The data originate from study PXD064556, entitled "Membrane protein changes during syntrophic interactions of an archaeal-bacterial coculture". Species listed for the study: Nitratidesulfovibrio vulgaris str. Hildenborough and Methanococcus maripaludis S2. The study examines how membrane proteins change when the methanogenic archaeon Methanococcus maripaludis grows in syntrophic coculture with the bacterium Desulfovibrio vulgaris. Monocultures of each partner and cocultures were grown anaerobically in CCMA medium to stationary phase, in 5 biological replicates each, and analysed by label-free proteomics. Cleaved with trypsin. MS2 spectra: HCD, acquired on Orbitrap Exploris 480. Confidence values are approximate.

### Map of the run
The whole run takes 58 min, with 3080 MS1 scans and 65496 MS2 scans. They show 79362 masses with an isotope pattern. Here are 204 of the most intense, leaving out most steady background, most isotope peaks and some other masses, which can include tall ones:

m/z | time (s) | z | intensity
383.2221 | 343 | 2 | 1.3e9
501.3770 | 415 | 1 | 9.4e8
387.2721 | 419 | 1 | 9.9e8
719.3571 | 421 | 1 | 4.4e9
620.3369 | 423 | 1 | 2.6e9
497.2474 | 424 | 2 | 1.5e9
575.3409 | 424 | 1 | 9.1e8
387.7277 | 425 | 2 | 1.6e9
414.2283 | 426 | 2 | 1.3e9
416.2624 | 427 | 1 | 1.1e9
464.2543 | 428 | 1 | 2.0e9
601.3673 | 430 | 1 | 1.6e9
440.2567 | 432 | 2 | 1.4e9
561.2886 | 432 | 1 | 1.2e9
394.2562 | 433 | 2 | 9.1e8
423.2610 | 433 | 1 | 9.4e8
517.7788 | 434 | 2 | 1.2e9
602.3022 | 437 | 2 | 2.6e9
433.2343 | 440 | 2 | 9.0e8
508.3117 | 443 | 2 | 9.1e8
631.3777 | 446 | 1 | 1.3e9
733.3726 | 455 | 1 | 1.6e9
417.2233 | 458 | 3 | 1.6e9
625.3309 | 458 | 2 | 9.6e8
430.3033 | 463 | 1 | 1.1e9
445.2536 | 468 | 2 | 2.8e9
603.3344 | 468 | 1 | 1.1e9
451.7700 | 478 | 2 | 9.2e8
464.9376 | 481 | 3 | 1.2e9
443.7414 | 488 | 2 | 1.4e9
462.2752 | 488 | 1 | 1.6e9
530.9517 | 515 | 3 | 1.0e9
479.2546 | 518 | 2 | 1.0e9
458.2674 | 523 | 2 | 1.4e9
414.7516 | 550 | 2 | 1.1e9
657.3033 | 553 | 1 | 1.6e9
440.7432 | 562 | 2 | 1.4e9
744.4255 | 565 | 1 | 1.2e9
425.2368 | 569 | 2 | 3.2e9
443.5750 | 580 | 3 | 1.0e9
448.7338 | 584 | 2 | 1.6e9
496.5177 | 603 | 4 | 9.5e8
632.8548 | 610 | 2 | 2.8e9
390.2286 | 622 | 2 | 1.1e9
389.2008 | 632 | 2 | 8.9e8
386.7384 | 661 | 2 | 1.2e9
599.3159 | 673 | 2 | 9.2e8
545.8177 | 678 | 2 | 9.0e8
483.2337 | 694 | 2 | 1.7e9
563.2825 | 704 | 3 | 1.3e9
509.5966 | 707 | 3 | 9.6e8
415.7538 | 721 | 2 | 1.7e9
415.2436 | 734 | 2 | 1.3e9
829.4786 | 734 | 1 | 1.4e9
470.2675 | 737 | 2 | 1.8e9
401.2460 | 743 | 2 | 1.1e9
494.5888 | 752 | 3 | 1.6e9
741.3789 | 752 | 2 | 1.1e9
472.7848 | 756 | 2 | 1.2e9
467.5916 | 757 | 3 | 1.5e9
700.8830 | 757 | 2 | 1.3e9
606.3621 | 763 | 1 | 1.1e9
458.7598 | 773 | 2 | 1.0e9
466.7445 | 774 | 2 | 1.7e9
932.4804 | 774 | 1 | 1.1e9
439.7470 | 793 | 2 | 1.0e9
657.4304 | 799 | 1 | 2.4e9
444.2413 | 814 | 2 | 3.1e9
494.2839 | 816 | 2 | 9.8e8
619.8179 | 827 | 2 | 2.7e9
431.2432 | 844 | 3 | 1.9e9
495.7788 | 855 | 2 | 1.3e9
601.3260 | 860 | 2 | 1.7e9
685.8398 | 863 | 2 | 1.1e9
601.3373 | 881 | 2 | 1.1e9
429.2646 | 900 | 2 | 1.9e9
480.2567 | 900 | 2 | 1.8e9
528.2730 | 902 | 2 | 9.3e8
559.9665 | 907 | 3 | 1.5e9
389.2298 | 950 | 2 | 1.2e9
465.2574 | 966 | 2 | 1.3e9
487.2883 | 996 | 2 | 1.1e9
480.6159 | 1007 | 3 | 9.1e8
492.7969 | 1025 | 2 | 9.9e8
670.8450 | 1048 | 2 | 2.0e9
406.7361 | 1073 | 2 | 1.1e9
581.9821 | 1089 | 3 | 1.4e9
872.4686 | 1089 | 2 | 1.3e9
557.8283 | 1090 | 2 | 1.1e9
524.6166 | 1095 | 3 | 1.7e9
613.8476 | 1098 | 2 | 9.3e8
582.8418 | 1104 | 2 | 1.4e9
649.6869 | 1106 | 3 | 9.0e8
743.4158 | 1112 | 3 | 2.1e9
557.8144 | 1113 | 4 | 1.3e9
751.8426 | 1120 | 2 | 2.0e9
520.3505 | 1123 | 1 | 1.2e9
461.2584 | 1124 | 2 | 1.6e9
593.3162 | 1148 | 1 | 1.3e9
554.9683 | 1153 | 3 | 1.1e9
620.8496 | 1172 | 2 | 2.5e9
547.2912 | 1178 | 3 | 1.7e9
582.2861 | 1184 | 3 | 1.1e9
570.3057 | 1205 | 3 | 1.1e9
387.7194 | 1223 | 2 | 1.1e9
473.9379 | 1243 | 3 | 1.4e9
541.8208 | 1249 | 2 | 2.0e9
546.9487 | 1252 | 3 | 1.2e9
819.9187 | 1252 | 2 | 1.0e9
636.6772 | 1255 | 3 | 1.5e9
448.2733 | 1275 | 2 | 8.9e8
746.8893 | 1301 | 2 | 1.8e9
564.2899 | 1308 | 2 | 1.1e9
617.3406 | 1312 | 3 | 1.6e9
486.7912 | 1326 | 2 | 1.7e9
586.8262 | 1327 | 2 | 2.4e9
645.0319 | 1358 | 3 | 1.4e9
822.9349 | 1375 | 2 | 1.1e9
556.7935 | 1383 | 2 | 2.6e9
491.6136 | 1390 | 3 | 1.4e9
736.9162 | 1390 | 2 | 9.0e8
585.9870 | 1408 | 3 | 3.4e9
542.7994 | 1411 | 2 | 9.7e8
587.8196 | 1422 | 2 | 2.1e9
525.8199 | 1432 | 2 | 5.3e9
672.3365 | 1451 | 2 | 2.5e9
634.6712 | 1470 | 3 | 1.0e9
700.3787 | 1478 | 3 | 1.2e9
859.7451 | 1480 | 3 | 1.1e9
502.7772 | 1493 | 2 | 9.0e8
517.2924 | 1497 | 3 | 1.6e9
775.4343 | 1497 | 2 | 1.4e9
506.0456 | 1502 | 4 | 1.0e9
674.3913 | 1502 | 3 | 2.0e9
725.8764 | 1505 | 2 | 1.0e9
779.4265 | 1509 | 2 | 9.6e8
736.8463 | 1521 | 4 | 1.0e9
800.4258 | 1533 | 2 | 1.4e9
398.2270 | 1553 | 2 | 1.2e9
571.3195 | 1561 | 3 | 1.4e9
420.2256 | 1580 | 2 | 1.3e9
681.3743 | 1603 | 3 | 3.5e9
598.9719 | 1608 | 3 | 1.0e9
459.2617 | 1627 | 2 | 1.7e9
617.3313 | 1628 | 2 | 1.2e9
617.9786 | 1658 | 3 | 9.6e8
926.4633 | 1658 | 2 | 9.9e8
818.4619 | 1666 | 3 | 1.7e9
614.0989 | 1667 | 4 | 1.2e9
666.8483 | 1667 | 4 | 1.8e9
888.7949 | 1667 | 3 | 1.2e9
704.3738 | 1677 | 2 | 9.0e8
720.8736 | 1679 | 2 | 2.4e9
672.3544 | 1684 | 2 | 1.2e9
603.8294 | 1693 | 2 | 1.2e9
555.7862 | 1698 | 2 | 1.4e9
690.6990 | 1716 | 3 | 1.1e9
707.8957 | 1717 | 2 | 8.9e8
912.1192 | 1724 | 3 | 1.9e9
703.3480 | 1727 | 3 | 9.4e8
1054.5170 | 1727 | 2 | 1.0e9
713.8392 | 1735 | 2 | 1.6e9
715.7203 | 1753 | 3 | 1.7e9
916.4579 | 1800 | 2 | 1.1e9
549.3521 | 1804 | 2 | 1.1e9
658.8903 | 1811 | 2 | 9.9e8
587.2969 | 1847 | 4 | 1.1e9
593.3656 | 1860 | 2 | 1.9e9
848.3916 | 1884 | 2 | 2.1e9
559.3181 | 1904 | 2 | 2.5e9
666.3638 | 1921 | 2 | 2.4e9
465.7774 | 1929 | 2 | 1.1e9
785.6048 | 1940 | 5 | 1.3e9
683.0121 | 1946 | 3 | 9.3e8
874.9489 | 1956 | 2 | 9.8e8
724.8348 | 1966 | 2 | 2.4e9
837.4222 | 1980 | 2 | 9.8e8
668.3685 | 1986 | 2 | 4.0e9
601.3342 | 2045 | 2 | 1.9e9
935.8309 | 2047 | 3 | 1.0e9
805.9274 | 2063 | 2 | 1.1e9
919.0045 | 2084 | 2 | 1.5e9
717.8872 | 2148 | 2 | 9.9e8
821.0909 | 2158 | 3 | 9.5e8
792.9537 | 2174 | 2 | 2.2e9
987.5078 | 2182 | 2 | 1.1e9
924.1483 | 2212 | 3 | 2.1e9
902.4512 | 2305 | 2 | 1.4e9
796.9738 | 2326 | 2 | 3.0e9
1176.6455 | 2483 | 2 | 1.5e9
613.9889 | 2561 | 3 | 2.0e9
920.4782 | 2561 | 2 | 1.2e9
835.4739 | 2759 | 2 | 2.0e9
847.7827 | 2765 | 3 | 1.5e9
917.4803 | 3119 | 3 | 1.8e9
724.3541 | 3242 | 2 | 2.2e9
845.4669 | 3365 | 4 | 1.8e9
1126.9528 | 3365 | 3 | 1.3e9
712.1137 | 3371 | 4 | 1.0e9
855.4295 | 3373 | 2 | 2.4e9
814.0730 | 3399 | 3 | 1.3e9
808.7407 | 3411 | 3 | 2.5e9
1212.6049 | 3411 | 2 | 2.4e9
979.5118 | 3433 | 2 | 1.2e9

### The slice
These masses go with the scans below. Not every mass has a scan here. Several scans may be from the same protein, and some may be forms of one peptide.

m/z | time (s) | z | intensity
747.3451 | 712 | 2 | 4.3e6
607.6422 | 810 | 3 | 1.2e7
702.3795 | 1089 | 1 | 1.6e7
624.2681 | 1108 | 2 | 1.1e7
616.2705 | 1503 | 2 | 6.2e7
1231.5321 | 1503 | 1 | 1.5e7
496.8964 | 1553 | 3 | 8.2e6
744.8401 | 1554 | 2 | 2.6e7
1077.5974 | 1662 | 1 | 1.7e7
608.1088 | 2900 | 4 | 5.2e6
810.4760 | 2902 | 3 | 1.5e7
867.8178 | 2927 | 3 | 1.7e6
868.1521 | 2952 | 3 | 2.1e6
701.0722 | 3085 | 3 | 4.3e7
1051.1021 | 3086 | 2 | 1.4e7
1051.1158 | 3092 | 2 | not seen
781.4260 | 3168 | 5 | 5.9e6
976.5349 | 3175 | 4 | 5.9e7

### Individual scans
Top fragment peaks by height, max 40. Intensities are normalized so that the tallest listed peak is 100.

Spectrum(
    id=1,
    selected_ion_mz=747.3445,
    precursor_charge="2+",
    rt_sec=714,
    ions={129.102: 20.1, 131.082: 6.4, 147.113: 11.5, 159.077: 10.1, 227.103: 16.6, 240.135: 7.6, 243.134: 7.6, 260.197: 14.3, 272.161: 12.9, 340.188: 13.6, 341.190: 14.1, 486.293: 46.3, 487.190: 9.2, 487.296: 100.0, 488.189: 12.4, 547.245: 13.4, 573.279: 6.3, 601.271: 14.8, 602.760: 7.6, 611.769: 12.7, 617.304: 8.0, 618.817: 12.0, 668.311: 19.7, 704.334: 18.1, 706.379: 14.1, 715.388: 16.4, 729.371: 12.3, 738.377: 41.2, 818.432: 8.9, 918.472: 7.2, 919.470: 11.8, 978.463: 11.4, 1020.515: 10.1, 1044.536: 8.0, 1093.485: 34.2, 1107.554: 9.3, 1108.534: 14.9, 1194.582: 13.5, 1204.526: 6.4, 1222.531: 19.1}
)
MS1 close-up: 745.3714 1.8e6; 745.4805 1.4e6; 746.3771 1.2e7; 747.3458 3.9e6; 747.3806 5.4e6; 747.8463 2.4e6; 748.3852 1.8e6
Peak annotations:
m/z 147.113: y1 +K
m/z 978.463: y9
m/z 1093.485: y10 +N(+0.98)
m/z 547.245: y10(2+)
m/z 1222.531: y11 +E
m/z 611.769: y11(2+)
m/z 668.311: y12(2+) +L
m/z 159.077: b2 +SA
m/z 272.161: b3 +L
m/z 129.102: y1-18
m/z 1204.526: y11-18
m/z 602.760: y11-18(2+)
m/z 131.082: a2
Ranked matches:
#1 SALEN(+0.98)GDKAEMAEK - 0.85
#2 anything else - 0.15

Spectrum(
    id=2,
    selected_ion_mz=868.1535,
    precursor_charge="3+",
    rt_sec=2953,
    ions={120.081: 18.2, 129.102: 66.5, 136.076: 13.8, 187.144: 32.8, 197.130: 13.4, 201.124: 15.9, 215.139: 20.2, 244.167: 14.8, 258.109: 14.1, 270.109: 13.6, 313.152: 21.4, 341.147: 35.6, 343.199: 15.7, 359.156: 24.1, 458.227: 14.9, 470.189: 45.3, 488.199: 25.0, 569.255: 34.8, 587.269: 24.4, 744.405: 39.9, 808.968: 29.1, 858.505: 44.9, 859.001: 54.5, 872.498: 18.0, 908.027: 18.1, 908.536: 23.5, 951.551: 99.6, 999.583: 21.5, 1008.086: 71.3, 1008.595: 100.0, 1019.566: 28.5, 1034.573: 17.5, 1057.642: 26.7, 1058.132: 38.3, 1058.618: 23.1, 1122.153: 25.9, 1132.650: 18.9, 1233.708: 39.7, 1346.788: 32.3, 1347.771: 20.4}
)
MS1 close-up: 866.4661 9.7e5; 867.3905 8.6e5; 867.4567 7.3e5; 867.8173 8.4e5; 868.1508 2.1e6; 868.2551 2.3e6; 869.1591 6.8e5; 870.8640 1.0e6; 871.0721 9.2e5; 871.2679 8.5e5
Peak annotations:
m/z 744.405: y6
m/z 872.498: y7 +K
m/z 1019.566: y8 +F
m/z 1132.650: y9 +I
m/z 1233.708: y10 +T
m/z 1346.788: y11 +I
m/z 808.968: y14(2+) +GNV
m/z 858.505: y15(2+) +V
m/z 908.027: y16(2+) +V
m/z 951.551: y17(2+) +S
m/z 1008.086: y18(2+) +I
m/z 1057.642: y19(2+) +V
m/z 1122.153: y20(2+) +E
m/z 359.156: b4
m/z 488.199: b5 +E
m/z 587.269: b6 +V
m/z 129.102: y1-18
m/z 999.583: y18-17(2+)
m/z 270.109: b3-18
m/z 341.147: b4-18
m/z 470.189: b5-18
m/z 569.255: b6-18
m/z 187.144: int(IT-28)
m/z 197.130: int(IT-18)
m/z 201.124: int(IS)
m/z 215.139: int(IT)
m/z 258.109: int(GAE)
m/z 343.199: int(SVVG)
m/z 120.081: Imm-F
m/z 859.001: y15(2+) iso1
m/z 908.536: y16(2+) iso1
m/z 1008.595: y18(2+) iso1
Ranked matches:
#1 ETGAEVISVVGNVITIFKPKEGWK as its M+1 isotope - 0.99

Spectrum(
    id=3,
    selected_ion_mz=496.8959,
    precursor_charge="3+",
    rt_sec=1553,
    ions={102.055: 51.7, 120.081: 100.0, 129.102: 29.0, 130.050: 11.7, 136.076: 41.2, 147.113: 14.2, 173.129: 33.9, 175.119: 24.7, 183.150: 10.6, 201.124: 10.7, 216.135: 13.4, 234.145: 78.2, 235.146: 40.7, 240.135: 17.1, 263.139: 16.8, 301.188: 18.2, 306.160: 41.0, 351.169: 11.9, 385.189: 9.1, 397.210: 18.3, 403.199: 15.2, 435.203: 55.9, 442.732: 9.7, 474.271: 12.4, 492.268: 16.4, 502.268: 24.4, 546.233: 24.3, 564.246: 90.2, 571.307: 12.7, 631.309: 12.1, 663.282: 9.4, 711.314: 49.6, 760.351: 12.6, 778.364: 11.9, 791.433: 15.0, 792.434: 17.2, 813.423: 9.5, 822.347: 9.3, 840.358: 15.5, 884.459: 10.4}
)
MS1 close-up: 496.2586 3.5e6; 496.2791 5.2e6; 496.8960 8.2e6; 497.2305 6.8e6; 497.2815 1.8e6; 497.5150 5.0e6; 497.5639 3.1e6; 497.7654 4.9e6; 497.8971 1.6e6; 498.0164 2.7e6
Peak annotations:
m/z 175.119: y1 +R
m/z 306.160: y2 +M
m/z 435.203: y3 +E
m/z 564.246: y4 +E
m/z 711.314: y5 +F
m/z 840.358: y6 +E
m/z 778.364: b6
m/z 546.233: y4-18
m/z 822.347: y6-18
m/z 240.135: b2-18
m/z 403.199: b3-18
m/z 502.268: b4-18
m/z 631.309: b5-18
m/z 760.351: b6-18
m/z 102.055: a1
m/z 235.146: int(YV-28)
m/z 263.139: int(YV)
m/z 120.081: Imm-F
m/z 136.076: Imm-Y
Ranked matches:
#1 EKYVEEFEEMR - 0.99

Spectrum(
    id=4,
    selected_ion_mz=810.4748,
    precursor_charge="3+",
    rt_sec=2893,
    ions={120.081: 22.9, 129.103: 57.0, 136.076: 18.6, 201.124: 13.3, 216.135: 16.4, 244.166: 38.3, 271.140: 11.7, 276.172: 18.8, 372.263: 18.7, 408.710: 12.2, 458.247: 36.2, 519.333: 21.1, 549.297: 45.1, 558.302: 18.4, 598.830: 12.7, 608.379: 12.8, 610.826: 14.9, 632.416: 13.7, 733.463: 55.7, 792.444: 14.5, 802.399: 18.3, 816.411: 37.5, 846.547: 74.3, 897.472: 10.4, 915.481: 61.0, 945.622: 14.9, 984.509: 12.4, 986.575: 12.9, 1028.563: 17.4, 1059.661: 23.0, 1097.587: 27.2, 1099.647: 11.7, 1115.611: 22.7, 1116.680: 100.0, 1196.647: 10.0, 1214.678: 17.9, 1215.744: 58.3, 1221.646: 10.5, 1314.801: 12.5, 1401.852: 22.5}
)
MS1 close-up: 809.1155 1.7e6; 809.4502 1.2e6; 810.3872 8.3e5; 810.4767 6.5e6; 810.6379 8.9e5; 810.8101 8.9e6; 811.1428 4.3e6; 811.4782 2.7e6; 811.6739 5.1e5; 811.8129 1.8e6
Peak annotations:
m/z 244.166: y2 +PK
m/z 372.263: y3 +K
m/z 519.333: y4 +F
m/z 632.416: y5 +I
m/z 733.463: y6 +T
m/z 846.547: y7 +I
m/z 945.622: y8 +V
m/z 1059.661: y9 +N
m/z 1116.680: y10 +G
m/z 1215.744: y11 +V
m/z 608.379: y11(2+)
m/z 1401.852: y13 +SV
m/z 986.575: y19(2+)
m/z 201.124: b2 +IS
m/z 816.411: b8
m/z 408.710: b8(2+)
m/z 915.481: b9 +V
m/z 458.247: b9(2+)
m/z 1028.563: b10 +I
m/z 1115.611: b11 +S
m/z 558.302: b11(2+)
m/z 1214.678: b12 +V
m/z 792.444: b16(2+)
m/z 129.103: y1-18
m/z 1099.647: y10-17
m/z 897.472: b9-18
m/z 1097.587: b11-18
m/z 549.297: b11-18(2+)
m/z 1196.647: b12-18
m/z 598.830: b12-18(2+)
m/z 216.135: int(SK)
m/z 271.140: int(VGN)
m/z 276.172: int(FK)
m/z 120.081: Imm-F
Ranked matches:
#1 ISKETGAEVISVVGNVITIFKPK - 0.99

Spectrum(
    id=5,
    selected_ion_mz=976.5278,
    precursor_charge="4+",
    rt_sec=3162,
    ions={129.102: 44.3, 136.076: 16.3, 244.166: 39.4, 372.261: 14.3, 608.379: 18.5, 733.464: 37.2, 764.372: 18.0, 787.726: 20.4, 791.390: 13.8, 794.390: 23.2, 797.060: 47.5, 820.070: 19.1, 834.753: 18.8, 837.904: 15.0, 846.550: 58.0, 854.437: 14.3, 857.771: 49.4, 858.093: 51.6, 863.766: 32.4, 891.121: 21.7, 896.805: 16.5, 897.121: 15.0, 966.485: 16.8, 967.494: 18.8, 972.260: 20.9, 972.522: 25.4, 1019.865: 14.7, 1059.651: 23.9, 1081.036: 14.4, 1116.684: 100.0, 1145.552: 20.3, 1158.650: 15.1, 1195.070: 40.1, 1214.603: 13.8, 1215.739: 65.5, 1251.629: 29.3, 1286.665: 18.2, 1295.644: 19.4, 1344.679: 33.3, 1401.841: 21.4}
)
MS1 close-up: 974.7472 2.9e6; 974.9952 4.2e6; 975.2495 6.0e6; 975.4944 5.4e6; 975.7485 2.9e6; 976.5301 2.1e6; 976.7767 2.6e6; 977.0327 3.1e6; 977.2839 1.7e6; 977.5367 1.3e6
Compared with scan 4, this peptide measures about 1473.68 Da heavier. Shared peaks include that scan's y3, y6, y7, y9, y10, y11, y11(2+) and y13. Shifted by that mass, divided by the ion's charge: scan 4's b8(2+) to 1145.552 (b22(2+) here), b9(2+) to 1195.070 (b23(2+) here).
Peak annotations:
m/z 244.166: y2 +PK
m/z 372.261: y3 +K
m/z 733.464: y6 +TIF
m/z 846.550: y7 +I
m/z 1059.651: y9 +NV
m/z 1116.684: y10 +G
m/z 1215.739: y11 +V
m/z 608.379: y11(2+)
m/z 1401.841: y13 +SV
m/z 794.390: b15(2+)
m/z 837.904: b16(2+) +S
m/z 966.485: b18(2+) +KE
m/z 1081.036: b21(2+) +TGA
m/z 1145.552: b22(2+) +E
m/z 1195.070: b23(2+) +V
m/z 797.060: b23(3+)
m/z 1251.629: b24(2+) +I
m/z 834.753: b24(3+)
m/z 863.766: b25(3+) +S
m/z 1344.679: b26(2+) +V
m/z 1019.865: b30(3+)
m/z 129.102: y1-18
m/z 972.260: p-17(4+)
Ranked matches:
#1 SALENGDKAEMAEKISKETGAEVISVVGNVITIFKPK - 0.90

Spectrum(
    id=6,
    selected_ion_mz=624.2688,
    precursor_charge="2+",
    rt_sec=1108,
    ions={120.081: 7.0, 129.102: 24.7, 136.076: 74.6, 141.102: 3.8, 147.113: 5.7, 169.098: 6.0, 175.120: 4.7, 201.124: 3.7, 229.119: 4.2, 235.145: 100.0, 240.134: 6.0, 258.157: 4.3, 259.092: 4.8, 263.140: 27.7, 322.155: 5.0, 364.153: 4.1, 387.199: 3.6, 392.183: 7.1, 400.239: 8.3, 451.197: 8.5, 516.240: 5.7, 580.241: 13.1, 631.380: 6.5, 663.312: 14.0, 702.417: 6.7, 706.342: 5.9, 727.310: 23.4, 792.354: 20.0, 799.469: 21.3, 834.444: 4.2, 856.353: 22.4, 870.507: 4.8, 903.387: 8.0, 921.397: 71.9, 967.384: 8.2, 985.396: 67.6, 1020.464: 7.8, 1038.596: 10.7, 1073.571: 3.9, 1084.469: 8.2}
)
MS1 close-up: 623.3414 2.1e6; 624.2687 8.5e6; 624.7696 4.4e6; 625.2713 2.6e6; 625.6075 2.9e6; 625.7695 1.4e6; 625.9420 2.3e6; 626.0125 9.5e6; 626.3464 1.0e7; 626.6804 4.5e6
Peak annotations:
m/z 175.120: y1 +R
m/z 322.155: y2 +M(+15.99)
m/z 451.197: y3 +E
m/z 580.241: y4 +E
m/z 727.310: y5 +F
m/z 856.353: y6 +E
m/z 985.396: y7 +E
m/z 1084.469: y8 +V
m/z 263.140: b2 +YV
m/z 392.183: b3 +E
m/z 258.157: y2-64
m/z 387.199: y3-64
m/z 516.240: y4-64
m/z 663.312: y5-64
m/z 792.354: y6-64
m/z 921.397: y7-64
m/z 967.384: y7-18
m/z 1020.464: y8-64
m/z 235.145: a2
m/z 201.124: int(VE-28)
m/z 229.119: int(VE)
m/z 259.092: int(EE)
m/z 120.081: Imm-F
m/z 136.076: Imm-Y
Ranked matches:
#1 YVEEFEEM(+15.99)R - 0.99

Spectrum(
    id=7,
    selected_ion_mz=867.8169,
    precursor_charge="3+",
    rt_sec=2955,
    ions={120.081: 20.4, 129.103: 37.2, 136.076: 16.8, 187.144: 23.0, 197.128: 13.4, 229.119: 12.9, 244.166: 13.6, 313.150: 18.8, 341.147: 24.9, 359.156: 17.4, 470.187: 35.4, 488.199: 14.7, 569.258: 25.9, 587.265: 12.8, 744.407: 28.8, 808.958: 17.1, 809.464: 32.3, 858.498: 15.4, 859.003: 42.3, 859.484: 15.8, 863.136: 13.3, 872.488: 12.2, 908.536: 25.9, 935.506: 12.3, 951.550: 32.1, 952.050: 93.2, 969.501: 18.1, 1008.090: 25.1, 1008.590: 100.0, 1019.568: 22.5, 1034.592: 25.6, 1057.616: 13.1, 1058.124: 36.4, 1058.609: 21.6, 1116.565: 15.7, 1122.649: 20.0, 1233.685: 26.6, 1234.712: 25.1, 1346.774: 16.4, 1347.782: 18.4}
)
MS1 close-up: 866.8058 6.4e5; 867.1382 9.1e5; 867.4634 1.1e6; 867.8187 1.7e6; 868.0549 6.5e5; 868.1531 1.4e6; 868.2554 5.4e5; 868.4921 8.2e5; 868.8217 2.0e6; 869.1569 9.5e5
Peak annotations:
m/z 744.407: y6
m/z 872.488: y7 +K
m/z 1019.568: y8 +F
m/z 1233.685: y10 +TI
m/z 1346.774: y11 +I
m/z 808.958: y14(2+) +GNV
m/z 858.498: y15(2+) +V
m/z 951.550: y17(2+) +SV
m/z 1008.090: y18(2+) +I
m/z 1057.616: y19(2+) +V
m/z 359.156: b4
m/z 488.199: b5 +E
m/z 587.265: b6 +V
m/z 129.103: y1-18
m/z 341.147: b4-18
m/z 470.187: b5-18
m/z 569.258: b6-18
m/z 120.081: Imm-F
m/z 809.464: y14(2+) iso1
m/z 1347.782: y11 iso1
Ranked matches:
#1 ETGAEVISVVGNVITIFKPKEGWK - 0.90

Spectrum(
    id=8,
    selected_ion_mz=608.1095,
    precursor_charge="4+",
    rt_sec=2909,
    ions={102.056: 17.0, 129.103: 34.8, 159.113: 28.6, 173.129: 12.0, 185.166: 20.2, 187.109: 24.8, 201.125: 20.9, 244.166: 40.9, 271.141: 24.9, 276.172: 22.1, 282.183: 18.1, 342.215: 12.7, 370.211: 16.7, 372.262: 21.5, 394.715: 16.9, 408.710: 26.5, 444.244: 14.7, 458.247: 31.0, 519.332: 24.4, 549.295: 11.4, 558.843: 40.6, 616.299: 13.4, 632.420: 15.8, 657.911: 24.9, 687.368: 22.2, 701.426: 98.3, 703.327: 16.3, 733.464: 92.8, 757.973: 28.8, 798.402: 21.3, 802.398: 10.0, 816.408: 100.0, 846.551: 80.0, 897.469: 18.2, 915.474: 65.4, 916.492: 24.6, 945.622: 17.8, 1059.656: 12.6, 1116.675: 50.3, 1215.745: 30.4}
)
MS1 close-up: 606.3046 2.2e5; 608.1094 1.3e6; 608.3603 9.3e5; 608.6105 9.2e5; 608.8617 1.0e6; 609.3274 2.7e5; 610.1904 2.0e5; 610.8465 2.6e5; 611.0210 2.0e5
The same neutral mass as scan 4, at another charge and at about the same time. Shared peaks include scan 4's y4, y5, y6, y7, y8, y9, y10 and y11.
Peak annotations:
m/z 244.166: y2 +PK
m/z 372.262: y3 +K
m/z 519.332: y4 +F
m/z 632.420: y5 +I
m/z 733.464: y6 +T
m/z 846.551: y7 +I
m/z 945.622: y8 +V
m/z 1059.656: y9 +N
m/z 1116.675: y10 +G
m/z 558.843: y10(2+)
m/z 1215.745: y11 +V
m/z 657.911: y12(2+) +V
m/z 701.426: y13(2+) +S
m/z 757.973: y14(2+) +I
m/z 201.125: b2 +IS
m/z 687.368: b7
m/z 816.408: b8 +E
m/z 408.710: b8(2+)
m/z 915.474: b9 +V
m/z 458.247: b9(2+)
m/z 129.103: y1-18
m/z 798.402: b8-18
m/z 897.469: b9-18
m/z 549.295: b11-18(2+)
m/z 173.129: a2
m/z 159.113: int(SV-28)
m/z 187.109: int(SV)
m/z 271.141: int(VGN)
m/z 276.172: int(FK)
m/z 370.211: int(VVGN)
m/z 102.056: Imm-E
Ranked matches:
#1 ISKETGAEVISVVGNVITIFKPK - 0.99

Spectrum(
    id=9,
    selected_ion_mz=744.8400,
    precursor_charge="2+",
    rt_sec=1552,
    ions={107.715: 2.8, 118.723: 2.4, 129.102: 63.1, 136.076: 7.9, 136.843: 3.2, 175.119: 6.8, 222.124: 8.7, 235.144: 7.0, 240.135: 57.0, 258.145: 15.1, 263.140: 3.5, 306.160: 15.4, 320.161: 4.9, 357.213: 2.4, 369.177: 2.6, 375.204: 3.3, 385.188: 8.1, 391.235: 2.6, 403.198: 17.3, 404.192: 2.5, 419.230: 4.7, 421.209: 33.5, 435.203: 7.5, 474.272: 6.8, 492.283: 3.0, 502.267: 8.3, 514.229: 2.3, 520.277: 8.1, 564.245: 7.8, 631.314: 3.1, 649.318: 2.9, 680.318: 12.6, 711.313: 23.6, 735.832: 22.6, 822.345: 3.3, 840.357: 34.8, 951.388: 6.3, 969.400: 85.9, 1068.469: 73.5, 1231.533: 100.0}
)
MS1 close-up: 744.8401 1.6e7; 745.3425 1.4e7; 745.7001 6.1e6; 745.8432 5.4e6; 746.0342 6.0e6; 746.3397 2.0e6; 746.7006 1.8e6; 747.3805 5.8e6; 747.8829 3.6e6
The same neutral mass as scan 3, in a different charge state and at about the same time. The peaks in common include that scan's y1, y2, y3, y4, y5 and y6.
Peak annotations:
m/z 175.119: y1 +R
m/z 306.160: y2 +M
m/z 435.203: y3 +E
m/z 564.245: y4 +E
m/z 711.313: y5 +F
m/z 840.357: y6 +E
m/z 969.400: y7 +E
m/z 1068.469: y8 +V
m/z 1231.533: y9 +Y
m/z 680.318: y10(2+) +K
m/z 258.145: b2 +EK
m/z 421.209: b3 +Y
m/z 520.277: b4 +V
m/z 649.318: b5 +E
m/z 822.345: y6-18
m/z 951.388: y7-18
m/z 240.135: b2-18
m/z 403.198: b3-18
m/z 502.267: b4-18
m/z 631.314: b5-18
m/z 492.283: a4
m/z 735.832: p-18(2+)
m/z 235.144: int(YV-28)
m/z 263.140: int(YV)
m/z 391.235: int(KYV)
m/z 136.076: Imm-Y
Ranked matches:
#1 EKYVEEFEEMR - 0.99

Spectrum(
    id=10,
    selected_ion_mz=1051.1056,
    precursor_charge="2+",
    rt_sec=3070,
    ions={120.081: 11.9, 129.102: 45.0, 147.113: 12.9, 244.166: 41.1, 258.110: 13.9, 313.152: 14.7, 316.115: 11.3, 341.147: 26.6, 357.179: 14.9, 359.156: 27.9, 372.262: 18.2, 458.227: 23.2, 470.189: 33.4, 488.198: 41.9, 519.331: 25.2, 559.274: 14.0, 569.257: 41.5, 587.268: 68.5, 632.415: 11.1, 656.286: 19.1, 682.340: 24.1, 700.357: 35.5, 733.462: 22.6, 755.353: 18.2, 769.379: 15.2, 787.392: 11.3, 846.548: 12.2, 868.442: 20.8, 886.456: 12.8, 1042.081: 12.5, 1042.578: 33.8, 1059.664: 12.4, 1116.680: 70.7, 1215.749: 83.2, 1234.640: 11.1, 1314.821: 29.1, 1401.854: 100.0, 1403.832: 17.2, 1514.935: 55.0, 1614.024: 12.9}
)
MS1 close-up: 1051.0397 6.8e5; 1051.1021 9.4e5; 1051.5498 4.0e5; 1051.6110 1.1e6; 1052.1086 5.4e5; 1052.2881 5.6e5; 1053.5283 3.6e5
Against scan 4, this peptide measures about 328.21 Da lighter. Recurring here: scan 4's y4, y5, y6, y7, y9, y10, y11 and y13. Shifted by that mass: that scan's b8 to 488.198 (b5 here), b9 to 587.268 (b6 here), b10 to 700.357 (b7 here), b11 to 787.392 (b8 here), b12 to 886.456 (b9 here).
Peak annotations:
m/z 147.113: y1 +K
m/z 244.166: y2 +P
m/z 372.262: y3 +K
m/z 519.331: y4 +F
m/z 632.415: y5 +I
m/z 733.462: y6 +T
m/z 846.548: y7 +I
m/z 1059.664: y9 +NV
m/z 1116.680: y10 +G
m/z 1215.749: y11 +V
m/z 1314.821: y12 +V
m/z 1401.854: y13 +S
m/z 1514.935: y14 +I
m/z 359.156: b4
m/z 488.198: b5 +E
m/z 587.268: b6 +V
m/z 700.357: b7 +I
m/z 787.392: b8 +S
m/z 886.456: b9 +V
m/z 129.102: y1-18
m/z 341.147: b4-18
m/z 470.189: b5-18
m/z 569.257: b6-18
m/z 682.340: b7-18
m/z 769.379: b8-18
m/z 868.442: b9-18
m/z 559.274: a6
m/z 258.110: int(GAE)
m/z 357.179: int(GAEV)
m/z 120.081: Imm-F
Ranked matches:
#1 ETGAEVISVVGNVITIFKPK - 0.99

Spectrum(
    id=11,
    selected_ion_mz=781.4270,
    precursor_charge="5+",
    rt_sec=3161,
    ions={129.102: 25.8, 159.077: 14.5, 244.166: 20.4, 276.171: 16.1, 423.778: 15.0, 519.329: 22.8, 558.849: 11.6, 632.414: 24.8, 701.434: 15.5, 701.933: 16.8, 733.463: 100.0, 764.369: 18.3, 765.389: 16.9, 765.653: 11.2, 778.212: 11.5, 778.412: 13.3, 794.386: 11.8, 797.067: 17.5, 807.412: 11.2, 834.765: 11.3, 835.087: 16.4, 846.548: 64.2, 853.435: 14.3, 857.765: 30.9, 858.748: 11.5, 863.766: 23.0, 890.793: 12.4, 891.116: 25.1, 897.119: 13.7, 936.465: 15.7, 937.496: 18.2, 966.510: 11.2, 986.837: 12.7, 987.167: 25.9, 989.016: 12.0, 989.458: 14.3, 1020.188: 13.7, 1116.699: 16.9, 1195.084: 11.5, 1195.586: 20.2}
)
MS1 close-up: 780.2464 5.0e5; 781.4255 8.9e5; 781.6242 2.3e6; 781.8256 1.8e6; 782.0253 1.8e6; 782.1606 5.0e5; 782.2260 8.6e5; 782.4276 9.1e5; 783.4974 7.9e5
Same neutral mass as scan 5, at another charge and at about the same time. Shared peaks include that scan's b23(2+), b23(3+), b24(3+), b25(3+), y2, y6, y7 and y10.
Peak annotations:
m/z 244.166: y2 +PK
m/z 519.329: y4 +FK
m/z 632.414: y5 +I
m/z 733.463: y6 +T
m/z 846.548: y7 +I
m/z 423.778: y7(2+)
m/z 1116.699: y10 +GNV
m/z 558.849: y10(2+)
m/z 701.434: y13(2+) +SVV
m/z 159.077: b2 +SA
m/z 794.386: b15(2+)
m/z 1195.084: b23(2+)
m/z 797.067: b23(3+)
m/z 834.765: b24(3+) +I
m/z 863.766: b25(3+) +S
m/z 986.837: b29(3+)
m/z 129.102: y1-18
m/z 276.171: int(FK)
m/z 701.933: y13(2+) iso1
m/z 987.167: b29(3+) iso1
m/z 1195.586: b23(2+) iso1
Ranked matches:
#1 SALENGDKAEMAEKISKETGAEVISVVGNVITIFKPK - 0.90

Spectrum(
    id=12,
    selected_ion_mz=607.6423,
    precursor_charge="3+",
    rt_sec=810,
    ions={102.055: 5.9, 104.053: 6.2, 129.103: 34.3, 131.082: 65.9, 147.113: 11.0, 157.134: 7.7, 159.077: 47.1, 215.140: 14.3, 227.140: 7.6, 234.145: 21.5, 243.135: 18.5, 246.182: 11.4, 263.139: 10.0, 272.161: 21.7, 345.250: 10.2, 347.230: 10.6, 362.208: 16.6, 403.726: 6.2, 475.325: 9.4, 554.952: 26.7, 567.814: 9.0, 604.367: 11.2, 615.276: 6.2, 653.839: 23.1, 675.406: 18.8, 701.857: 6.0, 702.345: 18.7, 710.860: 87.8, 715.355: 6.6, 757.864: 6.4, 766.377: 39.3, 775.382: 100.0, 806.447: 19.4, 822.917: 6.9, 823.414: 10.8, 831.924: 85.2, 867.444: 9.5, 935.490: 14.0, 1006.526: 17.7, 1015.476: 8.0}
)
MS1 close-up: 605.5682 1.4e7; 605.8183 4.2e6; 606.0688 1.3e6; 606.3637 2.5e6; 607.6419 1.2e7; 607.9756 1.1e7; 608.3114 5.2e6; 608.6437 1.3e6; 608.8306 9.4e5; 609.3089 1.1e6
Against scan 1, the neutral mass is about 327.23 Da heavier. Shared peaks include that scan's b2, b3 and y1. Shifted by that mass, divided by the ion's charge: that scan's y10(2+) to 710.860 (y13(2+) here), y11(2+) to 775.382 (y14(2+) here), y12(2+) to 831.924 (y15(2+) here).
Peak annotations:
m/z 147.113: y1 +K
m/z 234.145: y2 +S
m/z 347.230: y3 +I
m/z 475.325: y4 +K
m/z 604.367: y5 +E
m/z 675.406: y6 +A
m/z 806.447: y7 +M
m/z 403.726: y7(2+)
m/z 935.490: y8 +E
m/z 1006.526: y9 +A
m/z 567.814: y10(2+) +K
m/z 653.839: y12(2+) +GD
m/z 710.860: y13(2+) +N
m/z 775.382: y14(2+) +E
m/z 831.924: y15(2+) +L
m/z 554.952: y15(3+)
m/z 867.444: y16(2+) +A
m/z 159.077: b2 +SA
m/z 272.161: b3 +L
m/z 1015.476: b10
m/z 129.103: y1-18
m/z 701.857: y13-18(2+)
m/z 702.345: y13-17(2+)
m/z 766.377: y14-18(2+)
m/z 822.917: y15-18(2+)
m/z 823.414: y15-17(2+)
m/z 131.082: a2
m/z 215.140: int(LE-28)
m/z 243.135: int(LE)
m/z 102.055: Imm-E
m/z 104.053: Imm-M
Ranked matches:
#1 SALENGDKAEMAEKISK - 0.99

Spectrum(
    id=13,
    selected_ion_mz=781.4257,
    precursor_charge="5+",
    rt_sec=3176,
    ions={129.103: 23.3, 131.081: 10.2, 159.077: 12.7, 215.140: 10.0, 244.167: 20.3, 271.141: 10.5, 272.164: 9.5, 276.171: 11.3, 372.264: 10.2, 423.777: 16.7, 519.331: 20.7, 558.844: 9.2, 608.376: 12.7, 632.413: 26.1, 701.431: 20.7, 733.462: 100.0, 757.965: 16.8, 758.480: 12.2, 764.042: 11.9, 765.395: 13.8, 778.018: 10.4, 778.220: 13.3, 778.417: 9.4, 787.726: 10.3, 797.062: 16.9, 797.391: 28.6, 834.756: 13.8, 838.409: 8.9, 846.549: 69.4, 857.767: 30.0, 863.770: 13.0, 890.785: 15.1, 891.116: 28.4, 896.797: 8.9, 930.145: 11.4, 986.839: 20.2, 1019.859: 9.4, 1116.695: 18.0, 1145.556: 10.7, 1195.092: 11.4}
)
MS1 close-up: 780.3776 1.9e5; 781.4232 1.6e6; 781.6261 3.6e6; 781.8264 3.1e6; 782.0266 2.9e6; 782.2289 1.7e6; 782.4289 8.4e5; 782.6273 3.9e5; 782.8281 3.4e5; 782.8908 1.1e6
The same precursor as scan 11 and at about the same time. Shared peaks include scan 11's y4, y5, y6, y7, y7(2+), y10, y10(2+) and y13(2+).
Peak annotations:
m/z 244.167: y2 +PK
m/z 372.264: y3 +K
m/z 519.331: y4 +F
m/z 632.413: y5 +I
m/z 733.462: y6 +T
m/z 846.549: y7 +I
m/z 423.777: y7(2+)
m/z 1116.695: y10 +GNV
m/z 558.844: y10(2+)
m/z 608.376: y11(2+) +V
m/z 701.431: y13(2+) +SV
m/z 757.965: y14(2+) +I
m/z 159.077: b2 +SA
m/z 272.164: b3 +L
m/z 1145.556: b22(2+)
m/z 764.042: b22(3+)
m/z 1195.092: b23(2+) +V
m/z 797.062: b23(3+)
m/z 834.756: b24(3+) +I
m/z 863.770: b25(3+) +S
m/z 896.797: b26(3+) +V
m/z 986.839: b29(3+) +VGN
m/z 1019.859: b30(3+) +V
m/z 129.103: y1-18
m/z 797.391: b8-18
m/z 131.081: a2
m/z 778.018: p-17(5+)
m/z 215.140: int(IT)
m/z 271.141: int(VGN)
m/z 276.171: int(FK)
m/z 778.220: p-17(5+) iso1
m/z 778.417: p-17(5+) iso2
Ranked matches:
#1 SALENGDKAEMAEKISKETGAEVISVVGNVITIFKPK - 0.90

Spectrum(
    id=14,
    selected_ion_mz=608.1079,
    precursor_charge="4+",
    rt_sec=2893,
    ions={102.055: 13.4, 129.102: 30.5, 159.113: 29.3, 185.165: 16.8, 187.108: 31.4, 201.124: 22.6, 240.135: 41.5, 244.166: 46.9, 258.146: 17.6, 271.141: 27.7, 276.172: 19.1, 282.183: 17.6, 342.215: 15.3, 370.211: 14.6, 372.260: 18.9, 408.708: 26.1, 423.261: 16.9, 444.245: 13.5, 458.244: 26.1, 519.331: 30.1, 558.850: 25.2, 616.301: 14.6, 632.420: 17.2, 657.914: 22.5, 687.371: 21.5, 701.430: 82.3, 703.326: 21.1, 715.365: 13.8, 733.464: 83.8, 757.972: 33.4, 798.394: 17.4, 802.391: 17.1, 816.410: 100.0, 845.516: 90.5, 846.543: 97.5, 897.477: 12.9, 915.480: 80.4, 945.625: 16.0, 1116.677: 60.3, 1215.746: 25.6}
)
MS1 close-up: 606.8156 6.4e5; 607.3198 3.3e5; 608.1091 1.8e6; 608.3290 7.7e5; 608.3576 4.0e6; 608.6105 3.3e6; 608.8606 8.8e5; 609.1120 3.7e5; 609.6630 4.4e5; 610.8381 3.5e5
Same neutral mass as scan 4, in a different charge state and at about the same time. Shared peaks include scan 4's y3, y4, y5, y6, y7, y8, y10 and y11.
Peak annotations:
m/z 244.166: y2 +PK
m/z 372.260: y3 +K
m/z 519.331: y4 +F
m/z 632.420: y5 +I
m/z 733.464: y6 +T
m/z 846.543: y7 +I
m/z 945.625: y8 +V
m/z 1116.677: y10 +GN
m/z 558.850: y10(2+)
m/z 1215.746: y11 +V
m/z 657.914: y12(2+) +V
m/z 701.430: y13(2+) +S
m/z 757.972: y14(2+) +I
m/z 201.124: b2 +IS
m/z 687.371: b7
m/z 816.410: b8 +E
m/z 408.708: b8(2+)
m/z 915.480: b9 +V
m/z 458.244: b9(2+)
m/z 129.102: y1-18
m/z 798.394: b8-18
m/z 897.477: b9-18
m/z 159.113: int(SV-28)
m/z 187.108: int(SV)
m/z 240.135: int(KE-18)
m/z 258.146: int(KE)
m/z 271.141: int(VGN)
m/z 276.172: int(FK)
m/z 370.211: int(VVGN)
m/z 102.055: Imm-E
Ranked matches:
#1 ISKETGAEVISVVGNVITIFKPK - 0.99

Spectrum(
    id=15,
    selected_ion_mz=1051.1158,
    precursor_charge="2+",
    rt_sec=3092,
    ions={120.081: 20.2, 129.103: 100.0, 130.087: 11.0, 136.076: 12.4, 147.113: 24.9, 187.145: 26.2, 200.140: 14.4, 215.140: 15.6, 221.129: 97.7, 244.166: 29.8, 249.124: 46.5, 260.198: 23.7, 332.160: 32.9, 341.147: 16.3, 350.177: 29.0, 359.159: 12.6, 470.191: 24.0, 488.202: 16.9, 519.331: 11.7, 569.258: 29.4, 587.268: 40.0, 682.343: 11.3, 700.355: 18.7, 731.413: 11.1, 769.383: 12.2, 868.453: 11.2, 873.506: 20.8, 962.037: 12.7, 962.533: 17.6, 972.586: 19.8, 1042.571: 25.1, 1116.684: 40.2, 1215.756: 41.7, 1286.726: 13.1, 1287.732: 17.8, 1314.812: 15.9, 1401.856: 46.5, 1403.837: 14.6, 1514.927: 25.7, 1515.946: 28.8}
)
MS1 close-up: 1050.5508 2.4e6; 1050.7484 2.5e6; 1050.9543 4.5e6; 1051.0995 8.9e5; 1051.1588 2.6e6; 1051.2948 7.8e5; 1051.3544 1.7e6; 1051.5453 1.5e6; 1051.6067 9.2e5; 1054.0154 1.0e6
The same precursor as scan 10 and at about the same time. The peaks in common include that scan's y1, y2, y4, y10, y11, y12, y13 and y14.
Peak annotations:
m/z 147.113: y1 +K
m/z 244.166: y2 +P
m/z 519.331: y4 +FK
m/z 1116.684: y10
m/z 1215.756: y11 +V
m/z 1314.812: y12 +V
m/z 1401.856: y13 +S
m/z 1514.927: y14 +I
m/z 359.159: b4
m/z 488.202: b5 +E
m/z 587.268: b6 +V
m/z 700.355: b7 +I
m/z 129.103: y1-18
m/z 130.087: y1-17
m/z 341.147: b4-18
m/z 470.191: b5-18
m/z 569.258: b6-18
m/z 682.343: b7-18
m/z 769.383: b8-18
m/z 868.453: b9-18
m/z 1042.571: p-17(2+)
m/z 187.145: int(IT-28)
m/z 215.140: int(IT)
m/z 120.081: Imm-F
Ranked matches:
#1 ETGAEVISVVGNVITIFKPK - 0.90

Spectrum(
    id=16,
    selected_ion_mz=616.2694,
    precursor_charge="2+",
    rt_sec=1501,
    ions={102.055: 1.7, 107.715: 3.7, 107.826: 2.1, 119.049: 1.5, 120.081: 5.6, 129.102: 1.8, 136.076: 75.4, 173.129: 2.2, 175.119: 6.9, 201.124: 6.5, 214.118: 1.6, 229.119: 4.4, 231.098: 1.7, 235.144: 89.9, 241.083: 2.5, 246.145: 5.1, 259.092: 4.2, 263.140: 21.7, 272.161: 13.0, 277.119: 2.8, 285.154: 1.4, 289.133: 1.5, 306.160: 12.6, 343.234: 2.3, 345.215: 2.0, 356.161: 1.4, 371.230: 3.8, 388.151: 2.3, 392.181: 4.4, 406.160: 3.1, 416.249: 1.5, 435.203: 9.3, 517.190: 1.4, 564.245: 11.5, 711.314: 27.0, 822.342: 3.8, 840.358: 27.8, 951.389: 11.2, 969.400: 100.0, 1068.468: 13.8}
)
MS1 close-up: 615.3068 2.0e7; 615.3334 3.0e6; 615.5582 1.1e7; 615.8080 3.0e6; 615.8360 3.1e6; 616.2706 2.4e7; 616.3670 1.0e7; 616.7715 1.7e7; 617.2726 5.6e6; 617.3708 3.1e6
Compared with scan 6, the neutral mass is about 16.00 Da lighter. Shared peaks include scan 6's b2, b3 and y1. Moved by the same mass: that scan's y2 to 306.160, y3 to 435.203, y4 to 564.245, y5 to 711.314, y6 to 840.358.
Peak annotations:
m/z 175.119: y1 +R
m/z 306.160: y2 +M
m/z 435.203: y3 +E
m/z 564.245: y4 +E
m/z 711.314: y5 +F
m/z 356.161: y5(2+)
m/z 840.358: y6 +E
m/z 969.400: y7 +E
m/z 1068.468: y8 +V
m/z 263.140: b2 +YV
m/z 392.181: b3 +E
m/z 289.133: y2-17
m/z 822.342: y6-18
m/z 951.389: y7-18
m/z 235.144: a2
m/z 201.124: int(VE-28)
m/z 229.119: int(VE)
m/z 231.098: int(EE-28)
m/z 241.083: int(EE-18)
m/z 259.092: int(EE)
m/z 277.119: int(EF)
m/z 388.151: int(EEF-18)
m/z 406.160: int(EEF)
m/z 102.055: Imm-E
m/z 120.081: Imm-F
m/z 136.076: Imm-Y
Ranked matches:
#1 YVEEFEEMR - 0.99

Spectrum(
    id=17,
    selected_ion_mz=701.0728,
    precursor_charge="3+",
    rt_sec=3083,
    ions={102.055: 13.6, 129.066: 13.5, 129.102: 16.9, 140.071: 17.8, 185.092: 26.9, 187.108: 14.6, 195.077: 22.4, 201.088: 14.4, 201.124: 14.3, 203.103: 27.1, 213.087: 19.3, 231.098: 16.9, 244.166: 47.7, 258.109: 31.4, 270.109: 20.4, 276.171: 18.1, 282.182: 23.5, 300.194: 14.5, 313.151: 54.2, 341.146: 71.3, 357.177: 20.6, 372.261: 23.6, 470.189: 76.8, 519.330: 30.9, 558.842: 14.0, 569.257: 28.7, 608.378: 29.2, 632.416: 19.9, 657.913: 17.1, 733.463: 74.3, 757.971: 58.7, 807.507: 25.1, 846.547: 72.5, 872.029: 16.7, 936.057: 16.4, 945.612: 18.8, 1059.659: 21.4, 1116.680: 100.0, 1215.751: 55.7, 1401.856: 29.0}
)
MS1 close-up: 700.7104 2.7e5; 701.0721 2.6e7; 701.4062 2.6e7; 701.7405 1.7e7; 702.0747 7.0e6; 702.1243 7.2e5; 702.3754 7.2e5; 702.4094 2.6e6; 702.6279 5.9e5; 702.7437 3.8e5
The same neutral mass as scan 10, in a different charge state and at about the same time. Recurring here: that scan's y4, y5, y6, y7, y9, y10, y11 and y13.
Peak annotations:
m/z 244.166: y2 +PK
m/z 372.261: y3 +K
m/z 519.330: y4 +F
m/z 632.416: y5 +I
m/z 733.463: y6 +T
m/z 846.547: y7 +I
m/z 945.612: y8 +V
m/z 1059.659: y9 +N
m/z 1116.680: y10 +G
m/z 558.842: y10(2+)
m/z 1215.751: y11 +V
m/z 608.378: y11(2+)
m/z 657.913: y12(2+) +V
m/z 1401.856: y13 +S
m/z 757.971: y14(2+) +I
m/z 807.507: y15(2+) +V
m/z 872.029: y16(2+) +E
m/z 936.057: y18(2+) +GA
m/z 231.098: b2 +ET
m/z 129.102: y1-18
m/z 213.087: b2-18
m/z 270.109: b3-18
m/z 341.146: b4-18
m/z 470.189: b5-18
m/z 569.257: b6-18
m/z 102.055: a1
m/z 203.103: a2
m/z 129.066: int(GA)
m/z 187.108: int(SV)
m/z 201.088: int(AE)
m/z 201.124: int(IS)
m/z 258.109: int(GAE)
m/z 276.171: int(FK)
m/z 282.182: int(VIS-18)
m/z 300.194: int(VIS)
m/z 357.177: int(GAEV)
Ranked matches:
#1 ETGAEVISVVGNVITIFKPK - 0.99

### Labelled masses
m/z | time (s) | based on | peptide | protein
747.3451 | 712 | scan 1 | SALEN(+0.98)GDKAEMAEK | CRM domain-containing protein (Q6M0W3)
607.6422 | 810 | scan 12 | SALENGDKAEMAEKISK | CRM domain-containing protein (Q6M0W3)
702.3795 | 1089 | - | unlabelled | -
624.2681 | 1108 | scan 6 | YVEEFEEM(+15.99)R | CRM domain-containing protein (Q6M0W3)
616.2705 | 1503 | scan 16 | YVEEFEEMR | CRM domain-containing protein (Q6M0W3)
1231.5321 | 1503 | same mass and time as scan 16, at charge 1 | YVEEFEEMR | CRM domain-containing protein (Q6M0W3)
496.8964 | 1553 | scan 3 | EKYVEEFEEMR | CRM domain-containing protein (Q6M0W3)
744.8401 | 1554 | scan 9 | EKYVEEFEEMR | CRM domain-containing protein (Q6M0W3)
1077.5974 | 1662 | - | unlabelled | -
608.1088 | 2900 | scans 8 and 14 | ISKETGAEVISVVGNVITIFKPK | CRM domain-containing protein (Q6M0W3)
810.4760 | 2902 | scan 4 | ISKETGAEVISVVGNVITIFKPK | CRM domain-containing protein (Q6M0W3)
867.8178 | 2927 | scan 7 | ETGAEVISVVGNVITIFKPKEGWK | CRM domain-containing protein (Q6M0W3)
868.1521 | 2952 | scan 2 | ETGAEVISVVGNVITIFKPKEGWK as its M+1 isotope | CRM domain-containing protein (Q6M0W3)
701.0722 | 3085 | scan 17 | ETGAEVISVVGNVITIFKPK | CRM domain-containing protein (Q6M0W3)
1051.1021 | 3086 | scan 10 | ETGAEVISVVGNVITIFKPK | CRM domain-containing protein (Q6M0W3)
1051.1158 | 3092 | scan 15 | ETGAEVISVVGNVITIFKPK | CRM domain-containing protein (Q6M0W3)
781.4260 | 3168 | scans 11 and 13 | SALENGDKAEMAEKISKETGAEVISVVGNVITIFKPK | CRM domain-containing protein (Q6M0W3)
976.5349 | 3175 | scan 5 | SALENGDKAEMAEKISKETGAEVISVVGNVITIFKPK | CRM domain-containing protein (Q6M0W3)

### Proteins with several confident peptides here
- Scans 1, 2, 3, 4, 5, 6, 7, 8, 9, 10, 11, 12, 13, 14, 15, 16 and 17: 8 peptides of CRM domain-containing protein (MMP0155, Q6M0W3). These scans cover residues 59-99 and 109-119 of its 127 residues.